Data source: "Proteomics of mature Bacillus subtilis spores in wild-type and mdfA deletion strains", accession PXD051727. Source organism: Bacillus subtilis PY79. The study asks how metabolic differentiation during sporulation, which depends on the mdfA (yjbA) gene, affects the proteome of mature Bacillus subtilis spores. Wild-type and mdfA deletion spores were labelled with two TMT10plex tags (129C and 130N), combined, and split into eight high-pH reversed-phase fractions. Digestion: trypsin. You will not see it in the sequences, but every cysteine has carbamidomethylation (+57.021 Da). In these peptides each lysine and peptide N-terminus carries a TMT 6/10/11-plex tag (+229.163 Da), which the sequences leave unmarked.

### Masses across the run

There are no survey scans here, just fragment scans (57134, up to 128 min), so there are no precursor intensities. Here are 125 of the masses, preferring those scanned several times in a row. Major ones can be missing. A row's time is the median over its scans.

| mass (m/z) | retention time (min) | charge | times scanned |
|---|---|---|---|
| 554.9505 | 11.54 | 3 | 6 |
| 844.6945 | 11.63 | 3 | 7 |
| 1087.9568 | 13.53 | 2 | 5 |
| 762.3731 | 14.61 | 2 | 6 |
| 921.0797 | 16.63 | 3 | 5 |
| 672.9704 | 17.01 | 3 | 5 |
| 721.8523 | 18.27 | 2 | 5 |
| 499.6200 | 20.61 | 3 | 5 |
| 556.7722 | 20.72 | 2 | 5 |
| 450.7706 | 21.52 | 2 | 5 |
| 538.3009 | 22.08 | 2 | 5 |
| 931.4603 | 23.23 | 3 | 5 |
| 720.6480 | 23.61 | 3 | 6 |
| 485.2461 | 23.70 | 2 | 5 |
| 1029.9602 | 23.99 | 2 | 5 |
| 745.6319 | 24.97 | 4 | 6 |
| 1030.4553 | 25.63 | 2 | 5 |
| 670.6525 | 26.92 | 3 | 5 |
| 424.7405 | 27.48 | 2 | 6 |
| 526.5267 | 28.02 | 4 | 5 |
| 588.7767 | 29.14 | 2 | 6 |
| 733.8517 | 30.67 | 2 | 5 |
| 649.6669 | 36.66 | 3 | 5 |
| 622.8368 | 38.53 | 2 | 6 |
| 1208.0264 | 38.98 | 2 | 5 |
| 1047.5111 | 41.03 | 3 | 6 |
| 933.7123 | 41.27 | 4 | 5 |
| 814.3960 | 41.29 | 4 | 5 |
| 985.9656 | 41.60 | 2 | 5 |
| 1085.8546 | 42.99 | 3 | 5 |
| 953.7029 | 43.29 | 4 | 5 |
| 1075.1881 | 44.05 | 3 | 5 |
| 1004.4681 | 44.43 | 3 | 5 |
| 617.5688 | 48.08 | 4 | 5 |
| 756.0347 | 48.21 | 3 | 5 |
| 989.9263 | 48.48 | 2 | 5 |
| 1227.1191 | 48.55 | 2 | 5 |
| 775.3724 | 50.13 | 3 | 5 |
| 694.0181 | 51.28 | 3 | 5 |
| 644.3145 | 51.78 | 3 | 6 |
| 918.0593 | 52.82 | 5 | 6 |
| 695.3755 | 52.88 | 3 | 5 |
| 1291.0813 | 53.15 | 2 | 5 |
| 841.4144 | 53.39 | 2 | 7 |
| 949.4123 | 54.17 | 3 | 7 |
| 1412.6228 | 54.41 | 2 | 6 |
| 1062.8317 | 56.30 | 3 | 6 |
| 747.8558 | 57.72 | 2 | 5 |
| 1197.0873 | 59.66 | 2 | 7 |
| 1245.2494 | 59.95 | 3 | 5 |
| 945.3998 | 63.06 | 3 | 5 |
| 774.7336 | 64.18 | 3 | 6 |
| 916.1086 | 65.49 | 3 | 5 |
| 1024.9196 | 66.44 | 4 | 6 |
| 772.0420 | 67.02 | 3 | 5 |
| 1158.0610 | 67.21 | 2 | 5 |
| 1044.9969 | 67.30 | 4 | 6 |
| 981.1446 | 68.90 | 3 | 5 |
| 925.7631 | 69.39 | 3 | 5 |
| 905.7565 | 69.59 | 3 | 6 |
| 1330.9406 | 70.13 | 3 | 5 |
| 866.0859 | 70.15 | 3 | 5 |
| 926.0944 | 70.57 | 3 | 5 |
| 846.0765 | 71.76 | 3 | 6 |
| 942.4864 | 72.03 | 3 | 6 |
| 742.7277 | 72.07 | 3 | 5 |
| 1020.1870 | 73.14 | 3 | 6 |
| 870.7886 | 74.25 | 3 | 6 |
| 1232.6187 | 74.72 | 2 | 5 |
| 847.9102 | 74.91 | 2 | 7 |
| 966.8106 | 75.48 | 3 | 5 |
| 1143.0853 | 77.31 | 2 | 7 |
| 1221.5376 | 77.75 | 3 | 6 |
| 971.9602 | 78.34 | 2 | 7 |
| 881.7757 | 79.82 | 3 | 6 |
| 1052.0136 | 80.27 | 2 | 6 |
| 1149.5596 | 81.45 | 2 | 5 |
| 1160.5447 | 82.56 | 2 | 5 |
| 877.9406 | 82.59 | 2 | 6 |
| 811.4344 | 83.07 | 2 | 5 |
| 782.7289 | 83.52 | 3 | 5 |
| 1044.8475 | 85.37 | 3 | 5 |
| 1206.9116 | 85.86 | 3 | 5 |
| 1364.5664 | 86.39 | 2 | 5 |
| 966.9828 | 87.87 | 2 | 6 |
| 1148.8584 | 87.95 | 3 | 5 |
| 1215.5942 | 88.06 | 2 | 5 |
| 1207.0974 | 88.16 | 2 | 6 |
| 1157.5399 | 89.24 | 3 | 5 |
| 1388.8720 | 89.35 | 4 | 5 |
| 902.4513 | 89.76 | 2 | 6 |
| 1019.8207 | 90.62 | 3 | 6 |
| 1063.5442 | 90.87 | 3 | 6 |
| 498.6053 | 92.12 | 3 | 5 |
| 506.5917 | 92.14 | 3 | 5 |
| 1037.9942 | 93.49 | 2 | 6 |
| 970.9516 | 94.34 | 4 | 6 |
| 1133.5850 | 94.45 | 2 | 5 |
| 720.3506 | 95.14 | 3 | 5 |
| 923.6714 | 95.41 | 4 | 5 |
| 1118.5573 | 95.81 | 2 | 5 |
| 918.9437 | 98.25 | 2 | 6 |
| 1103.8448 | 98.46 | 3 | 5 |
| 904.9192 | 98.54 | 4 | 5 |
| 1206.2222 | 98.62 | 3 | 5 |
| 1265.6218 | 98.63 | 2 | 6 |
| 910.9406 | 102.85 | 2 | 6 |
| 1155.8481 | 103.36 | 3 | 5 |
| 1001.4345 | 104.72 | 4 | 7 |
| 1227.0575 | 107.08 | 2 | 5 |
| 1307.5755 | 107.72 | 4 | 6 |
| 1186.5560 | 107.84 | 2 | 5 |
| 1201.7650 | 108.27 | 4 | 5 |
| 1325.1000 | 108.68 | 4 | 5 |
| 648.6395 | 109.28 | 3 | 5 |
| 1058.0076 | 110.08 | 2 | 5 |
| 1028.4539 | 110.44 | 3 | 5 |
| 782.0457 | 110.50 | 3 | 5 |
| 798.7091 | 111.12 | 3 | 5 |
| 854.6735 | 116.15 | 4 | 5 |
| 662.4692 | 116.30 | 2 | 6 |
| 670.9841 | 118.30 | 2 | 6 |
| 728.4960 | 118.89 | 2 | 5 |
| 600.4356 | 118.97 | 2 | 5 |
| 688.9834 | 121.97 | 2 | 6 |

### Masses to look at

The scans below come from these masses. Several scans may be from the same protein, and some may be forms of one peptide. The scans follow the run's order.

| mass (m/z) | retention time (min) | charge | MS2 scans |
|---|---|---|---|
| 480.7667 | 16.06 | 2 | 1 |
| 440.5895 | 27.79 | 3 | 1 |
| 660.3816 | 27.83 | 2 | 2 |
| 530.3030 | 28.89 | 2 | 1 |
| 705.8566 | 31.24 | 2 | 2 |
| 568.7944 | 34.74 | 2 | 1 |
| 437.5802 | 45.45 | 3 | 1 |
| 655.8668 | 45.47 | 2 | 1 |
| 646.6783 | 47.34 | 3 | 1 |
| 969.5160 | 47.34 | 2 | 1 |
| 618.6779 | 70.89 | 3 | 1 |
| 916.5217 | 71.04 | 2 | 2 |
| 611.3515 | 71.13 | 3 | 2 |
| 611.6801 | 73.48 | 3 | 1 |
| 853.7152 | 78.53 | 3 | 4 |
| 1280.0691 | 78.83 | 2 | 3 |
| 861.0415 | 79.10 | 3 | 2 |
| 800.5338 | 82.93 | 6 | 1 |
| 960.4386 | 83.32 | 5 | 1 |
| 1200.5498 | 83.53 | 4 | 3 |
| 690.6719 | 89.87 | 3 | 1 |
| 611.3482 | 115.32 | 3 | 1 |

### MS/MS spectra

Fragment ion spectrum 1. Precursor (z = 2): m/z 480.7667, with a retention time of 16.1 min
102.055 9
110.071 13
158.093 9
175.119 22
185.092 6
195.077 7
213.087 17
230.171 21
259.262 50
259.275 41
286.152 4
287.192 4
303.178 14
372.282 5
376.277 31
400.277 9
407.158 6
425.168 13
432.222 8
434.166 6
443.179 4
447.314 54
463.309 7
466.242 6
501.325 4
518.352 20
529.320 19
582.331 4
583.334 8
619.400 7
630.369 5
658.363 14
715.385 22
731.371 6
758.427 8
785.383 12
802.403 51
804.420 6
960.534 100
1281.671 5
Ion assignments: y1 +R = 175.12; y3 +GA = 303.18; y4 +E = 432.22; b1 +G = 287.19; b2 +L = 400.28; b3 +E = 529.32; b4 +E = 658.36; b5 +G = 715.39; y1-17 = 158.09; y3-17 = 286.15; a2 = 372.28; a3 = 501.33; a4 = 630.37; precursor = 960.53; immonium E = 102.06; cleaved tag = 230.17
Candidate: GLEEGAR
Certainty: secure
Protein: Malonate-semialdehyde dehydrogenase (iolA, P42412)

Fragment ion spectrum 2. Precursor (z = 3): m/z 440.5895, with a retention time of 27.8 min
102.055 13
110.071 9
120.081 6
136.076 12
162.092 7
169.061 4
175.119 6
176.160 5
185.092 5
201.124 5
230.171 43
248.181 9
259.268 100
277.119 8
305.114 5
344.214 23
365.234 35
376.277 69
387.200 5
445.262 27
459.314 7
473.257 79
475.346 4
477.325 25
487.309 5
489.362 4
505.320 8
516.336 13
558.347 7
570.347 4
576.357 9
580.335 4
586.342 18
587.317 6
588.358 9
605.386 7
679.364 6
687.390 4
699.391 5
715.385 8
Ion assignments: y1 +K = 376.28; y2 +T = 477.33; y3 +Q = 605.39; b1 +N = 344.21; b2 +E = 473.26; b3 +L = 586.34; b4 +E = 715.39; y2-18 = 459.31; y3-17 = 588.36; a2 = 445.26; a3 = 558.35; a4 = 687.39; immonium E = 102.06; cleaved tag = 230.17
Candidate: NELEQTK
Certainty: secure
Protein: Uncharacterized protein YteA (yteA, P42408)

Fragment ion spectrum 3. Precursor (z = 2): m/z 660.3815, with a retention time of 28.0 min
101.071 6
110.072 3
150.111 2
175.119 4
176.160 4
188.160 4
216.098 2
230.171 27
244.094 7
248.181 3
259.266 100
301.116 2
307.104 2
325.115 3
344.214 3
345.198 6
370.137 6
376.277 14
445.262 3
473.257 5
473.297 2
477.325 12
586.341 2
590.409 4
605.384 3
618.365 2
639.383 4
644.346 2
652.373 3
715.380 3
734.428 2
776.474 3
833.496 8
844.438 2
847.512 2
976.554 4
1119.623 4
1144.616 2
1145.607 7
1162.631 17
Same neutral mass as scan 2, at another charge and at about the same time. The peaks in common include that scan's b1, b2, b3, b4, y1, y2 and y3.
Ion assignments: y1 +K = 376.28; y2 +T = 477.33; y3 +Q = 605.38; y4 +E = 734.43; y5 +L = 847.51; y6 +E = 976.55; b1 +N = 344.21; b2 +E = 473.26; b3 +L = 586.34; b4 +E = 715.38; a2 = 445.26; immonium Q = 101.07; cleaved tag = 230.17
Candidate: NELEQTK
Certainty: secure
Protein: Uncharacterized protein YteA (yteA, P42408)

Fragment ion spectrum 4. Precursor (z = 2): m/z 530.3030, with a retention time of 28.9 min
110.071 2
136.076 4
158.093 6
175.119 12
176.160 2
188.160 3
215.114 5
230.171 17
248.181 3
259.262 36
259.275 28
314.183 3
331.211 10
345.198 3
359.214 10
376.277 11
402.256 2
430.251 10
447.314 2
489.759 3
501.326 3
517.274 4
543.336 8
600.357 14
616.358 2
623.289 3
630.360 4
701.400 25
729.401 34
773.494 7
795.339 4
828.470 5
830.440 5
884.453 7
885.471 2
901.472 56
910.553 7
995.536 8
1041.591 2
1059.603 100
Ion assignments: y1 +R = 175.12; y3 +VG = 331.21; y5 +GE = 517.27; y6 +L = 630.36; y7 +A = 701.40; b1 +E = 359.21; b2 +A = 430.25; b3 +L = 543.34; b4 +G = 600.36; b5 +E = 729.40; b6 +V = 828.47; y1-17 = 158.09; y2-17 = 215.11; y3-17 = 314.18; a2 = 402.26; precursor = 1059.60; cleaved tag = 230.17
Candidate: EALGEVGR
Certainty: secure
Protein: Malonate-semialdehyde dehydrogenase (iolA, P42412)

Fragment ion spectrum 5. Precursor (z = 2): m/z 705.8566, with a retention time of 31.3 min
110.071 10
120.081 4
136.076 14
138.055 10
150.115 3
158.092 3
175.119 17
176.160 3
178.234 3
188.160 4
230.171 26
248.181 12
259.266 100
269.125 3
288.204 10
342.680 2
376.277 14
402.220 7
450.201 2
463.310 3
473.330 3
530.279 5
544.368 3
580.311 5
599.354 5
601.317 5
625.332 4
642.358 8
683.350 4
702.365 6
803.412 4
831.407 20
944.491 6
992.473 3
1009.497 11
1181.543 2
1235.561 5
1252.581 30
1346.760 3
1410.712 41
Ion assignments: y1 +R = 175.12; y4 +LYE = 580.31; y8 = 1009.50; b2 +GD = 402.22; b3 +Q = 530.28; b4 +A = 601.32; b5 +T = 702.37; b6 +E = 831.41; b7 +L = 944.49; y1-17 = 158.09; y3-17 = 450.20; y8-17 = 992.47; a6 = 803.41; precursor = 1410.71; immonium Y = 136.08; cleaved tag = 230.17
Candidate: GDQATELYER
Certainty: secure
Protein: Uncharacterized protein YteA (yteA, P42408)

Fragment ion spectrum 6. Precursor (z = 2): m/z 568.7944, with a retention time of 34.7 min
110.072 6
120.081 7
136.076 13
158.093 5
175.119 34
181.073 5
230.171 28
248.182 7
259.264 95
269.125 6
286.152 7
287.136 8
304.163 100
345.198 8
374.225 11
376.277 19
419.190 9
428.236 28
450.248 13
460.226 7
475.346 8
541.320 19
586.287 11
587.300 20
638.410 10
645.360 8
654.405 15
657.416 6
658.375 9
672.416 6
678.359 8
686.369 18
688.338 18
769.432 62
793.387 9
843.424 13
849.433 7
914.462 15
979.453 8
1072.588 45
Ion assignments: y1 +R = 175.12; y2 +E = 304.16; y3 +N(+0.98) = 419.19; y5 +LL = 645.36; y1-17 = 158.09; y2-18 = 286.15; y2-17 = 287.14; b2-64 = 428.24; b3-64 = 541.32; b3-18 = 587.30; b4-64 = 654.41; b5-64 = 769.43; cleaved tag = 230.17
Candidate: M(+15.99)DLLN(+0.98)ER
Certainty: secure
Protein: Probable NADH-dependent flavin oxidoreductase YqiG (yqiG, P54524)

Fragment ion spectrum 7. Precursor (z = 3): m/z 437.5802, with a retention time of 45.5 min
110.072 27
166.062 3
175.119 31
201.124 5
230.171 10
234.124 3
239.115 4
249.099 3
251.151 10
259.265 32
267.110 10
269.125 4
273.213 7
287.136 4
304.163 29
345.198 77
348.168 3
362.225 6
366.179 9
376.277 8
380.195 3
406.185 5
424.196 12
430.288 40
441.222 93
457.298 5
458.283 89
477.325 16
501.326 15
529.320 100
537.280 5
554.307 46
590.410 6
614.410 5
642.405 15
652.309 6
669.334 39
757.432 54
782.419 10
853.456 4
Ion assignments: y1 +R = 175.12; y2 +E = 304.16; y3 +H = 441.22; y4 +L = 554.31; y5 +D = 669.33; y6 +L = 782.42; y7 +A = 853.46; b1 +D = 345.20; b2 +I = 458.28; b3 +A = 529.32; b4 +L = 642.41; b5 +D = 757.43; y2-17 = 287.14; y3-17 = 424.20; y4-17 = 537.28; y5-17 = 652.31; a2 = 430.29; a3 = 501.33; a4 = 614.41; int HE-28 = 239.12; int HE-18 = 249.10; int LH = 251.15; int HE = 267.11; int DLH = 366.18; int LHE = 380.20; immonium H = 110.07; cleaved tag = 230.17
Candidate: DIALDLHER
Certainty: secure
Protein: Uncharacterized protein YteA (yteA, P42408)

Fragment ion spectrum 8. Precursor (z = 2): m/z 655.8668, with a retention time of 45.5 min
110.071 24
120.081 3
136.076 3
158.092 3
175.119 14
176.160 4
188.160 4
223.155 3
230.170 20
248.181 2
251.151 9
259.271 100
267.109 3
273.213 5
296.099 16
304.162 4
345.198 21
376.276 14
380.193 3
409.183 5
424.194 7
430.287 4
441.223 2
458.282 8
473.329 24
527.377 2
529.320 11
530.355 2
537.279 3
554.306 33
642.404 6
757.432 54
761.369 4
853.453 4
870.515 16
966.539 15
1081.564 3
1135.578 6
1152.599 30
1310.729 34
The same neutral mass as scan 7, at another charge and at about the same time. The peaks in common include scan 7's b3, b4, b5, y1, y2, y3, y4 and y7.
Ion assignments: y1 +R = 175.12; y2 +E = 304.16; y3 +H = 441.22; y4 +L = 554.31; y7 +ALD = 853.45; y8 +I = 966.54; b1 +D = 345.20; b2 +I = 458.28; b3 +A = 529.32; b4 +L = 642.40; b5 +D = 757.43; b6 +L = 870.52; y1-17 = 158.09; y3-17 = 424.19; y4-17 = 537.28; a2 = 430.29; precursor = 1310.73; int LH-28 = 223.16; int LH = 251.15; int HE = 267.11; int LHE = 380.19; immonium H = 110.07; cleaved tag = 230.17
Candidate: DIALDLHER
Certainty: secure
Protein: Uncharacterized protein YteA (yteA, P42408)

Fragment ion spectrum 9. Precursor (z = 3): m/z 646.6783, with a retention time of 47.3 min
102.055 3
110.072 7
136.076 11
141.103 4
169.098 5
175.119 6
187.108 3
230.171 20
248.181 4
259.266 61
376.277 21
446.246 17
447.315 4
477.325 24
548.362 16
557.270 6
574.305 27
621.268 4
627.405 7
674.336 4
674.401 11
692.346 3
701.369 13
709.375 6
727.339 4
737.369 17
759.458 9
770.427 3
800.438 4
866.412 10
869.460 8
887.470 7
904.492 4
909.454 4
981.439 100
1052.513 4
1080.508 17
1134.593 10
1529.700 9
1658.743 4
Ion assignments: y1 +K = 376.28; y2 +T = 477.33; y3 +A = 548.36; y5 +NP = 759.46; b2 +TD = 446.25; b3 +Q = 574.31; b4 +Y = 737.37; b5 +E = 866.41; b6 +D = 981.44; b7 +V = 1080.51; y4-18 = 627.41; a4 = 709.38; a7 = 1052.51; int PA-28 = 141.10; int PA = 169.10; immonium E = 102.06; immonium Y = 136.08; cleaved tag = 230.17
Candidate: TDQYEDVVNPATK
Certainty: secure
Protein: Malonate-semialdehyde dehydrogenase (iolA, P42412)
Likely interfering peptide: ENIDVSVVSM(+15.99)PSM(+15.99)DR (3+), giving y1 = 175.12; y5 = 621.27; b4 = 701.37; b5 = 800.44; b6 = 887.47

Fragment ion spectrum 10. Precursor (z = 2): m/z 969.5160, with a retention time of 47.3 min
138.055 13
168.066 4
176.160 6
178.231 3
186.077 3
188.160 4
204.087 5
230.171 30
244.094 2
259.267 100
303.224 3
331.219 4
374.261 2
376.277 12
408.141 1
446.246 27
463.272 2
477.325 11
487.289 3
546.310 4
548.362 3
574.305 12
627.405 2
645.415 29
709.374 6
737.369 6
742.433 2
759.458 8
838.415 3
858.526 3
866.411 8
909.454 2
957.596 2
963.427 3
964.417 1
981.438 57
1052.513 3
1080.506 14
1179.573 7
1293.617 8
Same neutral mass as scan 9, at another charge and at about the same time. The peaks in common include that scan's b4, b5, b6, b7, y1, y2, y3 and y5.
Ion assignments: y1 +K = 376.28; y2 +T = 477.33; y3 +A = 548.36; y4 +P = 645.42; y5 +N = 759.46; y6 +V = 858.53; y7 +V = 957.60; b1 +T = 331.22; b2 +D = 446.25; b3 +Q = 574.31; b4 +Y = 737.37; b5 +E = 866.41; b6 +D = 981.44; b7 +V = 1080.51; b8 +V = 1179.57; b9 +N = 1293.62; y4-18 = 627.41; y5-17 = 742.43; b6-18 = 963.43; b6-17 = 964.42; a1 = 303.22; a3 = 546.31; a4 = 709.37; a5 = 838.42; a7 = 1052.51; int DQ = 244.09; int YED = 408.14; cleaved tag = 230.17
Candidate: TDQYEDVVNPATK
Certainty: secure
Protein: Malonate-semialdehyde dehydrogenase (iolA, P42412)

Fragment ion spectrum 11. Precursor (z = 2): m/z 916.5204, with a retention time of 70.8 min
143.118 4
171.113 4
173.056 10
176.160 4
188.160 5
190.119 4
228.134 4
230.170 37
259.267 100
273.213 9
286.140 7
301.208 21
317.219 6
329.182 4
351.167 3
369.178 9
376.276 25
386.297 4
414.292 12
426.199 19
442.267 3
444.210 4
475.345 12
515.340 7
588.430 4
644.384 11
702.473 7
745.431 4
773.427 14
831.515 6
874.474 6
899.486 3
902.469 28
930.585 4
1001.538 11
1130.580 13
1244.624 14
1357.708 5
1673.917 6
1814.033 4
Ion assignments: y1 +K = 376.28; y2 +V = 475.35; y3 +I = 588.43; y4 +N = 702.47; y5 +E = 831.52; y6 +V = 930.59; b1 +A = 301.21; b2 +L = 414.29; b3 +T = 515.34; b4 +E = 644.38; b5 +E = 773.43; b6 +E = 902.47; b7 +V = 1001.54; b8 +E = 1130.58; b9 +N = 1244.62; b10 +I = 1357.71; a1 = 273.21; a2 = 386.30; a5 = 745.43; a6 = 874.47; int NI = 228.13; cleaved tag = 230.17
Candidate: ALTEEEVENIVK
Certainty: secure
Protein: Probable NADH-dependent flavin oxidoreductase YqiG (yqiG, P54524)

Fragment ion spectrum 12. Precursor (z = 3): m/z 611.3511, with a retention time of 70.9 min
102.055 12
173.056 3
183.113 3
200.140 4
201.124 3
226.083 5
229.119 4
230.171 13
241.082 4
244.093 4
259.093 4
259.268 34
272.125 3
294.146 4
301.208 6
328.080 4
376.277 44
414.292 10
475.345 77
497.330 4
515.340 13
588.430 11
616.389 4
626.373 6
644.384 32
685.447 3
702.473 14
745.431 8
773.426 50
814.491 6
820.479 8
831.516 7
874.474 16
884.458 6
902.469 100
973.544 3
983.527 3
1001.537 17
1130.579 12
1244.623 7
The same neutral mass as scan 11, in a different charge state and at about the same time. The peaks in common include that scan's b7, b8, b9, y1, y2, y3, y4 and y5.
Ion assignments: y1 +K = 376.28; y2 +V = 475.35; y3 +I = 588.43; y4 +N = 702.47; y5 +E = 831.52; b1 +A = 301.21; b2 +L = 414.29; b3 +T = 515.34; b4 +E = 644.38; b5 +E = 773.43; b6 +E = 902.47; b7 +V = 1001.54; b8 +E = 1130.58; b9 +N = 1244.62; y4-17 = 685.45; y5-17 = 814.49; b3-18 = 497.33; b4-18 = 626.37; b6-18 = 884.46; b7-18 = 983.53; a4 = 616.39; a5 = 745.43; a6 = 874.47; a7 = 973.54; int EV-28 = 201.12; int EN-18 = 226.08; int EV = 229.12; int EE-18 = 241.08; int EN = 244.09; int EE = 259.09; immonium E = 102.06; cleaved tag = 230.17
Candidate: ALTEEEVENIVK
Certainty: secure
Protein: Probable NADH-dependent flavin oxidoreductase YqiG (yqiG, P54524)

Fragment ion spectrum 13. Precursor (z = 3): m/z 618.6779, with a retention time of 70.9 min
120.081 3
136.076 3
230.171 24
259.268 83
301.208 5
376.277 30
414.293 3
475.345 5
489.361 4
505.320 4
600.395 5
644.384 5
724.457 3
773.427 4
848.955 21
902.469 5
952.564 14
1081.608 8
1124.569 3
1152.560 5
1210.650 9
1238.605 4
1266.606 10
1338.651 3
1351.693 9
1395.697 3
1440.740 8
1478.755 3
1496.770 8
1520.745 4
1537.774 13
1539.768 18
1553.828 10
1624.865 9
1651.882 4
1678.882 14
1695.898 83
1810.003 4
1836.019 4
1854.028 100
Compared with scan 12, this peptide measures about 21.98 Da heavier. Shared peaks include scan 12's b1, b2, b4, b5, b6, y1 and y2. Shifted by that mass: scan 12's b8 to 1152.56, b9 to 1266.61.
Ion assignments: y1 +K = 376.28; y2 +V = 475.35; y6 = 952.56; y7 +E = 1081.61; y8 +E = 1210.65; y10 +TE = 1440.74; y11 +L = 1553.83; b1 +A = 301.21; b2 +L = 414.29; b4 +TE = 644.38; b5 +E = 773.43; b6 +E = 902.47; b8 +VE(+21.98) = 1152.56; b9 +N = 1266.61; b11 +IV = 1478.76; a8 = 1124.57; a9 = 1238.61; precursor = 1854.03; cleaved tag = 230.17
Candidate: ALTEEEVENIVK + a sodium ion in place of a proton (+21.982 Da) (site open)
Certainty: probable
Protein: Probable NADH-dependent flavin oxidoreductase YqiG (yqiG, P54524)

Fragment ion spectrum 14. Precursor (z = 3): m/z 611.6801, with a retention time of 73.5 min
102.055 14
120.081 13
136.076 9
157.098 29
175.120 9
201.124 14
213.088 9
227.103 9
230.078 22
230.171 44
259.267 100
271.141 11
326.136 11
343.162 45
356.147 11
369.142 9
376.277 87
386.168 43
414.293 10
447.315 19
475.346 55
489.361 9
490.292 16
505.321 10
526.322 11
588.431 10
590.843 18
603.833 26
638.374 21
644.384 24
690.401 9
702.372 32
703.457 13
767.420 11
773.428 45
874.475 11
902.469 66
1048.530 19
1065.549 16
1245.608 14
Relative to scan 12, the neutral mass is about 0.99 Da heavier. Shared peaks include that scan's b2, b4, b5, b6, y1, y2 and y3. Moved by the same mass: that scan's b9 to 1245.61, y4 to 703.46.
Ion assignments: y1 +K = 376.28; y2 +V = 475.35; y3 +I = 588.43; y4 +N(+0.98) = 703.46; b2 +AL = 414.29; b4 +TE = 644.38; b5 +E = 773.43; b6 +E = 902.47; b9 +VEN(+0.98) = 1245.61; a6 = 874.48; immonium E = 102.06; cleaved tag = 230.17
Candidate: ALTEEEVEN(+0.98)IVK
Certainty: secure
Protein: Probable NADH-dependent flavin oxidoreductase YqiG (yqiG, P54524)

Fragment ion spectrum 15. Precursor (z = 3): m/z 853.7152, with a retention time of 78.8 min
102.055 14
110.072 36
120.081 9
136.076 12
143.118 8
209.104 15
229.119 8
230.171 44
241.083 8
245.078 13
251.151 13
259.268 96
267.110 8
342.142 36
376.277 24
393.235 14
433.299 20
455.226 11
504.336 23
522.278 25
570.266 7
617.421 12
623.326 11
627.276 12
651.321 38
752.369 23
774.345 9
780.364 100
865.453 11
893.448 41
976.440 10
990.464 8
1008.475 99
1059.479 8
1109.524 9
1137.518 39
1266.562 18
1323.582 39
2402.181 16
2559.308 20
Ion assignments: y3 +HAD = 342.14; y4 +L = 455.23; y6 +GD = 627.28; y7 +F = 774.35; y9 +TT = 976.44; b1 +Y = 393.24; b2 +E = 522.28; b3 +E = 651.32; b4 +E = 780.36; b5 +L = 893.45; b6 +D = 1008.48; b7 +E = 1137.52; b8 +E = 1266.56; b9 +G = 1323.58; y10-64 = 1059.48; b6-18 = 990.46; a3 = 623.33; a4 = 752.37; a5 = 865.45; a7 = 1109.52; int HA = 209.10; int LD = 229.12; int DE = 245.08; int LH = 251.15; immonium E = 102.06; immonium H = 110.07; immonium F = 120.08; immonium Y = 136.08; cleaved tag = 230.17
Candidate: YEEELDEEGIM(+15.99)TTFGDLHAD
Certainty: secure
Protein: Uncharacterized protein YteA (yteA, P42408)

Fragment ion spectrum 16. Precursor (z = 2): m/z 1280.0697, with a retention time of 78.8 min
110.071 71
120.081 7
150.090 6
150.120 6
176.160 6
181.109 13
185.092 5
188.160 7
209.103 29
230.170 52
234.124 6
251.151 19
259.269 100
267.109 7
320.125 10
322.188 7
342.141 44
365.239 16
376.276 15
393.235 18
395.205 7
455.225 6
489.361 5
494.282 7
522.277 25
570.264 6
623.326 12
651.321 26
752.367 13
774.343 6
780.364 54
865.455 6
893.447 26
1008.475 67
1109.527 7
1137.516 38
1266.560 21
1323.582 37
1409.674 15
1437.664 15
The same neutral mass as scan 15, in a different charge state and at about the same time. Recurring here: that scan's b5, b6, b7, b8, b9, y3, y4 and y7.
Ion assignments: y3 +HAD = 342.14; y4 +L = 455.23; y7 +FGD = 774.34; b1 +Y = 393.24; b2 +E = 522.28; b3 +E = 651.32; b4 +E = 780.36; b5 +L = 893.45; b6 +D = 1008.48; b7 +E = 1137.52; b8 +E = 1266.56; b9 +G = 1323.58; a1 = 365.24; a2 = 494.28; a3 = 623.33; a4 = 752.37; a5 = 865.46; a7 = 1109.53; int HA-28 = 181.11; int HA = 209.10; int LH = 251.15; int FGD = 320.13; int LHA = 322.19; immonium H = 110.07; immonium F = 120.08; cleaved tag = 230.17
Candidate: YEEELDEEGIM(+15.99)TTFGDLHAD
Certainty: secure
Protein: Uncharacterized protein YteA (yteA, P42408)

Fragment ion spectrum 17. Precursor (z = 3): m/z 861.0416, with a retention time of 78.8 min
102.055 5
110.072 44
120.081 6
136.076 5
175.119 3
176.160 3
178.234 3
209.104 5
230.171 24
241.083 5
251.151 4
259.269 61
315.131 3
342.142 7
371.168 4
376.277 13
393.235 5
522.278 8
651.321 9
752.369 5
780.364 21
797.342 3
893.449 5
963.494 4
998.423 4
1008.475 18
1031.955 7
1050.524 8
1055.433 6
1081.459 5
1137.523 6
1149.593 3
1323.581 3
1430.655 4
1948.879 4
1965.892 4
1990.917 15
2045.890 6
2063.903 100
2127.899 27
Compared with scan 16, the neutral mass is about 21.98 Da heavier. Shared peaks include scan 16's b2, b3, b4, b5, b6, b7, b9 and y3.
Ion assignments: y3 +HAD = 342.14; y9 = 998.42; b1 +Y = 393.24; b2 +E = 522.28; b3 +E = 651.32; b4 +E = 780.36; b5 +L = 893.45; b6 +D = 1008.48; b7 +E = 1137.52; b9 +EG = 1323.58; y10-64 = 1081.46; a4 = 752.37; immonium E = 102.06; immonium H = 110.07; immonium F = 120.08; immonium Y = 136.08; cleaved tag = 230.17
Candidate: YEEELDEEGIM(+15.99)TTFGDLHAD plus a sodium ion in place of a proton (+21.982 Da), site not determined
Certainty: probable
Protein: Uncharacterized protein YteA (yteA, P42408)

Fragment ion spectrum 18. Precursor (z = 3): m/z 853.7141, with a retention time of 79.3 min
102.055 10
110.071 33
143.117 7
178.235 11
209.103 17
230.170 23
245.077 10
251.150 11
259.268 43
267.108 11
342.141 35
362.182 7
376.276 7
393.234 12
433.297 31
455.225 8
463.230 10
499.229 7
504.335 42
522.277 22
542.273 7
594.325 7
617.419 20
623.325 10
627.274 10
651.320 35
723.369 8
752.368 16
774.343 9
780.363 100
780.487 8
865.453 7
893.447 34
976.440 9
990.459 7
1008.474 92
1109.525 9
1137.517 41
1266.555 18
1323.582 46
Same precursor as scan 15. Recurring here: scan 15's b7, b8, b9, y3, y4, y6, y7 and y9.
Ion assignments: y3 +HAD = 342.14; y4 +L = 455.23; y6 +GD = 627.27; y7 +F = 774.34; y9 +TT = 976.44; b1 +Y = 393.23; b2 +E = 522.28; b3 +E = 651.32; b4 +E = 780.36; b5 +L = 893.45; b6 +D = 1008.47; b7 +E = 1137.52; b8 +E = 1266.56; b9 +G = 1323.58; b6-18 = 990.46; a3 = 623.33; a4 = 752.37; a5 = 865.45; a7 = 1109.53; int HA = 209.10; int DE = 245.08; int LH = 251.15; immonium E = 102.06; immonium H = 110.07; cleaved tag = 230.17
Candidate: YEEELDEEGIM(+15.99)TTFGDLHAD
Certainty: secure
Protein: Uncharacterized protein YteA (yteA, P42408)

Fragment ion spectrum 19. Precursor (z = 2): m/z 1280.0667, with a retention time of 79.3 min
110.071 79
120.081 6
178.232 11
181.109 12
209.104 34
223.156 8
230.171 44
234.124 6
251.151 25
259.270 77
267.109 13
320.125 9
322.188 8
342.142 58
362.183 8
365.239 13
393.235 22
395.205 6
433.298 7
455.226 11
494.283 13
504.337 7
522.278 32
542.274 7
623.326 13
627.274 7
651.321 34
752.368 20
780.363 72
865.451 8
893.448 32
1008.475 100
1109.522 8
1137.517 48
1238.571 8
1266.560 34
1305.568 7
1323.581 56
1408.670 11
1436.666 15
Same neutral mass as scan 18, at another charge and at about the same time. The peaks in common include scan 18's b5, b6, b7, b8, b9, y3, y4 and y6.
Ion assignments: y3 +HAD = 342.14; y4 +L = 455.23; y6 +GD = 627.27; b1 +Y = 393.24; b2 +E = 522.28; b3 +E = 651.32; b4 +E = 780.36; b5 +L = 893.45; b6 +D = 1008.48; b7 +E = 1137.52; b8 +E = 1266.56; b9 +G = 1323.58; b10 +I = 1436.67; b9-18 = 1305.57; a1 = 365.24; a2 = 494.28; a3 = 623.33; a4 = 752.37; a5 = 865.45; a7 = 1109.52; a8 = 1238.57; a10 = 1408.67; int HA-28 = 181.11; int HA = 209.10; int LH-28 = 223.16; int LH = 251.15; int FGD = 320.13; int LHA = 322.19; immonium H = 110.07; immonium F = 120.08; cleaved tag = 230.17
Candidate: YEEELDEEGIM(+15.99)TTFGDLHAD
Certainty: secure
Protein: Uncharacterized protein YteA (yteA, P42408)

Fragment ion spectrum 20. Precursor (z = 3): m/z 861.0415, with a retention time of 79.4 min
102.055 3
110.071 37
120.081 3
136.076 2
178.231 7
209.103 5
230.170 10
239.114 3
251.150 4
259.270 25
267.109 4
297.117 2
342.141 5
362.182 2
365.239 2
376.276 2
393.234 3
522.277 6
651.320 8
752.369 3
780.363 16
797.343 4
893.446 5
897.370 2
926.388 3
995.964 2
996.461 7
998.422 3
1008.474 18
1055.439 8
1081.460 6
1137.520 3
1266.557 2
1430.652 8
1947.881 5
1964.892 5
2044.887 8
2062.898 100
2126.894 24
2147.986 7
Same precursor as scan 17. Shared peaks include that scan's b2, b3, b4, b5, b6, b7, y3 and y9.
Ion assignments: y3 +HAD = 342.14; y8 = 897.37; y9 +T = 998.42; b1 +Y = 393.23; b2 +E = 522.28; b3 +E = 651.32; b4 +E = 780.36; b5 +L = 893.45; b6 +D = 1008.47; b7 +E = 1137.52; b8 +E = 1266.56; b16 = 2126.89; y10-64 = 1081.46; b16-64 = 2062.90; a1 = 365.24; a4 = 752.37; immonium E = 102.06; immonium H = 110.07; immonium F = 120.08; immonium Y = 136.08; cleaved tag = 230.17
Candidate: YEEELDEEGIM(+15.99)TTFGDLHAD, carrying a sodium ion in place of a proton (+21.982 Da) at an undetermined site
Certainty: probable
Protein: Uncharacterized protein YteA (yteA, P42408)

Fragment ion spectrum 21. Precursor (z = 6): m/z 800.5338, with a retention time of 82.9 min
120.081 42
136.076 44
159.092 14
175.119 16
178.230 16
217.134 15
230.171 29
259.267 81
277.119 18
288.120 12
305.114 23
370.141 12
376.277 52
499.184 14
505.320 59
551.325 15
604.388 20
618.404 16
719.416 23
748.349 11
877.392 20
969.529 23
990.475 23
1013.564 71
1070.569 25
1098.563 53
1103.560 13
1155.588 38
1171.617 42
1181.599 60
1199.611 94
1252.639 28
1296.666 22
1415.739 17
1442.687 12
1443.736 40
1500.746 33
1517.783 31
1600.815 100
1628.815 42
Ion assignments: y1 +K = 376.28; y2 +E = 505.32; y3 +V = 604.39; y4 +D = 719.42; b6 = 969.53; b7 +E = 1098.56; b8 +T = 1199.61; b9 +P = 1296.67; b10 +F = 1443.74; b11 +G = 1500.75; b12 +Q = 1628.82; b8-18 = 1181.60; a7 = 1070.57; a8 = 1171.62; a10 = 1415.74; a12 = 1600.82; int FE = 277.12; immonium F = 120.08; immonium Y = 136.08; cleaved tag = 230.17
Candidate: DRPIEEETPFGQFEFDDDEEIRAPYDSEDSYQDVEK
Certainty: probable
Protein: Uncharacterized protein YteA (yteA, P42408)

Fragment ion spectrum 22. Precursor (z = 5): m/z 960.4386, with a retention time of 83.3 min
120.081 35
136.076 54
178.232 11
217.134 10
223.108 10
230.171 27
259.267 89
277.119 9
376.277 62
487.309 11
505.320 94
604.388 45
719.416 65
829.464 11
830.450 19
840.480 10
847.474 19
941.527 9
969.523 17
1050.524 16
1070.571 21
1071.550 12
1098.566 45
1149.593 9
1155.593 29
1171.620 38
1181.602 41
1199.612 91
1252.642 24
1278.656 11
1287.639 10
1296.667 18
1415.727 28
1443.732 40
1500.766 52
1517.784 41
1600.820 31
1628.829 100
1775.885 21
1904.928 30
The same neutral mass as scan 21, in a different charge state and at about the same time. The peaks in common include that scan's b9, b10, b11, b12, y1, y2, y3 and y4.
Ion assignments: y1 +K = 376.28; y2 +E = 505.32; y3 +V = 604.39; y4 +D = 719.42; y5 +Q = 847.47; b5 = 840.48; b6 +E = 969.52; b7 +E = 1098.57; b8 +T = 1199.61; b9 +P = 1296.67; b10 +F = 1443.73; b11 +G = 1500.77; b12 +Q = 1628.83; b13 +F = 1775.89; b14 +E = 1904.93; y2-18 = 487.31; y5-18 = 829.46; y5-17 = 830.45; b8-18 = 1181.60; b9-18 = 1278.66; a6 = 941.53; a7 = 1070.57; a8 = 1171.62; a12 = 1600.82; int FE = 277.12; immonium F = 120.08; immonium Y = 136.08; cleaved tag = 230.17
Candidate: DRPIEEETPFGQFEFDDDEEIRAPYDSEDSYQDVEK
Certainty: probable
Protein: Uncharacterized protein YteA (yteA, P42408)

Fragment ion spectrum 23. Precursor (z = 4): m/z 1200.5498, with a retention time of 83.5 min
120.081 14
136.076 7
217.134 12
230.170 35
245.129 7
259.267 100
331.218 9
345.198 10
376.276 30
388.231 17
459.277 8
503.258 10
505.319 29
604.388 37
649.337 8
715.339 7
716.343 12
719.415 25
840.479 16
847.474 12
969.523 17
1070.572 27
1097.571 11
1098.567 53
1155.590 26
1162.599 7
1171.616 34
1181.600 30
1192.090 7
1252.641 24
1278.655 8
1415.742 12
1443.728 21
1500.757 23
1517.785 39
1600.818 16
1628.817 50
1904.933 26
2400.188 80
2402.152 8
Ion assignments: y1 +K = 376.28; y2 +E = 505.32; y3 +V = 604.39; y4 +D = 719.42; y5 +Q = 847.47; y7 +SY = 1097.57; b1 +D = 345.20; b5 = 840.48; b6 +E = 969.52; b7 +E = 1098.57; b10 +TPF = 1443.73; b11 +G = 1500.76; b12 +Q = 1628.82; b14 +FE = 1904.93; b8-18 = 1181.60; b9-18 = 1278.66; a7 = 1070.57; a10 = 1415.74; a12 = 1600.82; int PF-28 = 217.13; int PF = 245.13; immonium F = 120.08; immonium Y = 136.08; cleaved tag = 230.17
Candidate: DRPIEEETPFGQFEFDDDEEIRAPYDSEDSYQDVEK picked at isotope +1
Certainty: probable
Protein: Uncharacterized protein YteA (yteA, P42408)

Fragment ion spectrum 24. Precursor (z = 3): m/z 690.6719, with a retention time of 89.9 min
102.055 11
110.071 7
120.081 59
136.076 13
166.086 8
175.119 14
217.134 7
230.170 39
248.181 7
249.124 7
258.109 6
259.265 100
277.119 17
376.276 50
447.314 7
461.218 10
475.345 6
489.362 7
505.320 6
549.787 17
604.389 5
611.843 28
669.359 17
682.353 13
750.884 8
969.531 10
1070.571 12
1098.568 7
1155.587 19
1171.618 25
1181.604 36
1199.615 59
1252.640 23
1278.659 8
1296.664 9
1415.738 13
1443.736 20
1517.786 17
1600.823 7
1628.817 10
Against scan 22, the neutral mass is about 2728.16 Da lighter. The peaks in common include that scan's b6, b7, b8, b9, b10 and b12.
Ion assignments: y1 +F = 166.09; b6 = 969.53; b7 +E = 1098.57; b7(2+) = 549.79; b8 +T = 1199.62; b9 +P = 1296.66; b10 +F = 1443.74; b11(2+) +G = 750.88; b12 +Q = 1628.82; y2-18 = 277.12; b8-18 = 1181.60; b9-18 = 1278.66; a7 = 1070.57; a8 = 1171.62; a10 = 1415.74; a12 = 1600.82; immonium E = 102.06; immonium F = 120.08; cleaved tag = 230.17
Candidate: DRPIEEETPFGQFEF
Certainty: secure
Protein: Uncharacterized protein YteA (yteA, P42408)

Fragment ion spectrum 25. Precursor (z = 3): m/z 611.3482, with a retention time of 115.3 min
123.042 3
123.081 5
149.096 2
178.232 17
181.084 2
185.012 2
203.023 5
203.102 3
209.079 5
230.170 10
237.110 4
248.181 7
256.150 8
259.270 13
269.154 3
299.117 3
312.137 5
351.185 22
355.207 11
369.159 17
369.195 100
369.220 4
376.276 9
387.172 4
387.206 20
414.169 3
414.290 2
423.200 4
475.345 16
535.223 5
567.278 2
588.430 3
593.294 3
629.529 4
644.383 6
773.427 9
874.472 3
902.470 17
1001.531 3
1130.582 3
Same neutral mass as scan 11, in a different charge state, but 45 min later. Shared peaks include that scan's b4, b5, b6, b7, b8, y1, y2 and y3.
Ion assignments: y1 +K = 376.28; y2 +V = 475.35; y3 +I = 588.43; b2 +AL = 414.29; b4 +TE = 644.38; b5 +E = 773.43; b6 +E = 902.47; b7 +V = 1001.53; b8 +E = 1130.58; a6 = 874.47; cleaved tag = 230.17
Candidate: ALTEEEVENIVK
Certainty: probable
Protein: Probable NADH-dependent flavin oxidoreductase YqiG (yqiG, P54524)

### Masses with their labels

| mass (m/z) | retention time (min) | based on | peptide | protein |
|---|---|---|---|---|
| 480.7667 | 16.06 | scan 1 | GLEEGAR | iolA |
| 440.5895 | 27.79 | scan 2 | NELEQTK | yteA |
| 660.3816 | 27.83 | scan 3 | NELEQTK | yteA |
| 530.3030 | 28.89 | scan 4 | EALGEVGR | iolA |
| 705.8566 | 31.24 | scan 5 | GDQATELYER | yteA |
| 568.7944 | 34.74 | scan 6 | M(+15.99)DLLN(+0.98)ER | yqiG |
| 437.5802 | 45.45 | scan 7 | DIALDLHER | yteA |
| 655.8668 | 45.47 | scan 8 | DIALDLHER | yteA |
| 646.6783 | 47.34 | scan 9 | TDQYEDVVNPATK | iolA |
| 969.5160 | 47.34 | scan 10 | TDQYEDVVNPATK | iolA |
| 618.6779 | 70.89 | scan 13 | ALTEEEVENIVK + a sodium ion in place of a proton (+21.982 Da) (site open) | yqiG |
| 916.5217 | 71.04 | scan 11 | ALTEEEVENIVK | yqiG |
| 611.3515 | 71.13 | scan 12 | ALTEEEVENIVK | yqiG |
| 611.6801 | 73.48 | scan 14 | ALTEEEVEN(+0.98)IVK | yqiG |
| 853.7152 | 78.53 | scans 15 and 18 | YEEELDEEGIM(+15.99)TTFGDLHAD | yteA |
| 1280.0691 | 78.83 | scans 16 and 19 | YEEELDEEGIM(+15.99)TTFGDLHAD | yteA |
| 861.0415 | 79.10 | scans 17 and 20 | YEEELDEEGIM(+15.99)TTFGDLHAD plus a sodium ion in place of a proton (+21.982 Da), site not determined | yteA |
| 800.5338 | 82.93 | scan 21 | DRPIEEETPFGQFEFDDDEEIRAPYDSEDSYQDVEK | yteA |
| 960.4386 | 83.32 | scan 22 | DRPIEEETPFGQFEFDDDEEIRAPYDSEDSYQDVEK | yteA |
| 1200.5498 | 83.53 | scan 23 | DRPIEEETPFGQFEFDDDEEIRAPYDSEDSYQDVEK picked at isotope +1 | yteA |
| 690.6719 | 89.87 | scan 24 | DRPIEEETPFGQFEF | yteA |
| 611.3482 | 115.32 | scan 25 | ALTEEEVENIVK | yqiG |

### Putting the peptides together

- Scans 1, 4, 9 and 10: 3 peptides of Malonate-semialdehyde dehydrogenase (iolA, P42412). These scans cover residues 20-32, 100-107 and 342-348 of its 487 residues.
- Scans 2, 3, 5, 7, 8, 15, 16, 17, 18, 19, 20, 21, 22, 23 and 24: 6 peptides of Uncharacterized protein YteA (yteA, P42408). These scans cover residues 12-18, 53-62, 65-73, 127-162 and 220-239 of its 239 residues.
- Scans 6, 11, 12, 13, 14 and 25: 2 peptides of Probable NADH-dependent flavin oxidoreductase YqiG (yqiG, P54524). These scans cover residues 138-149 and 279-285 of its 372 residues.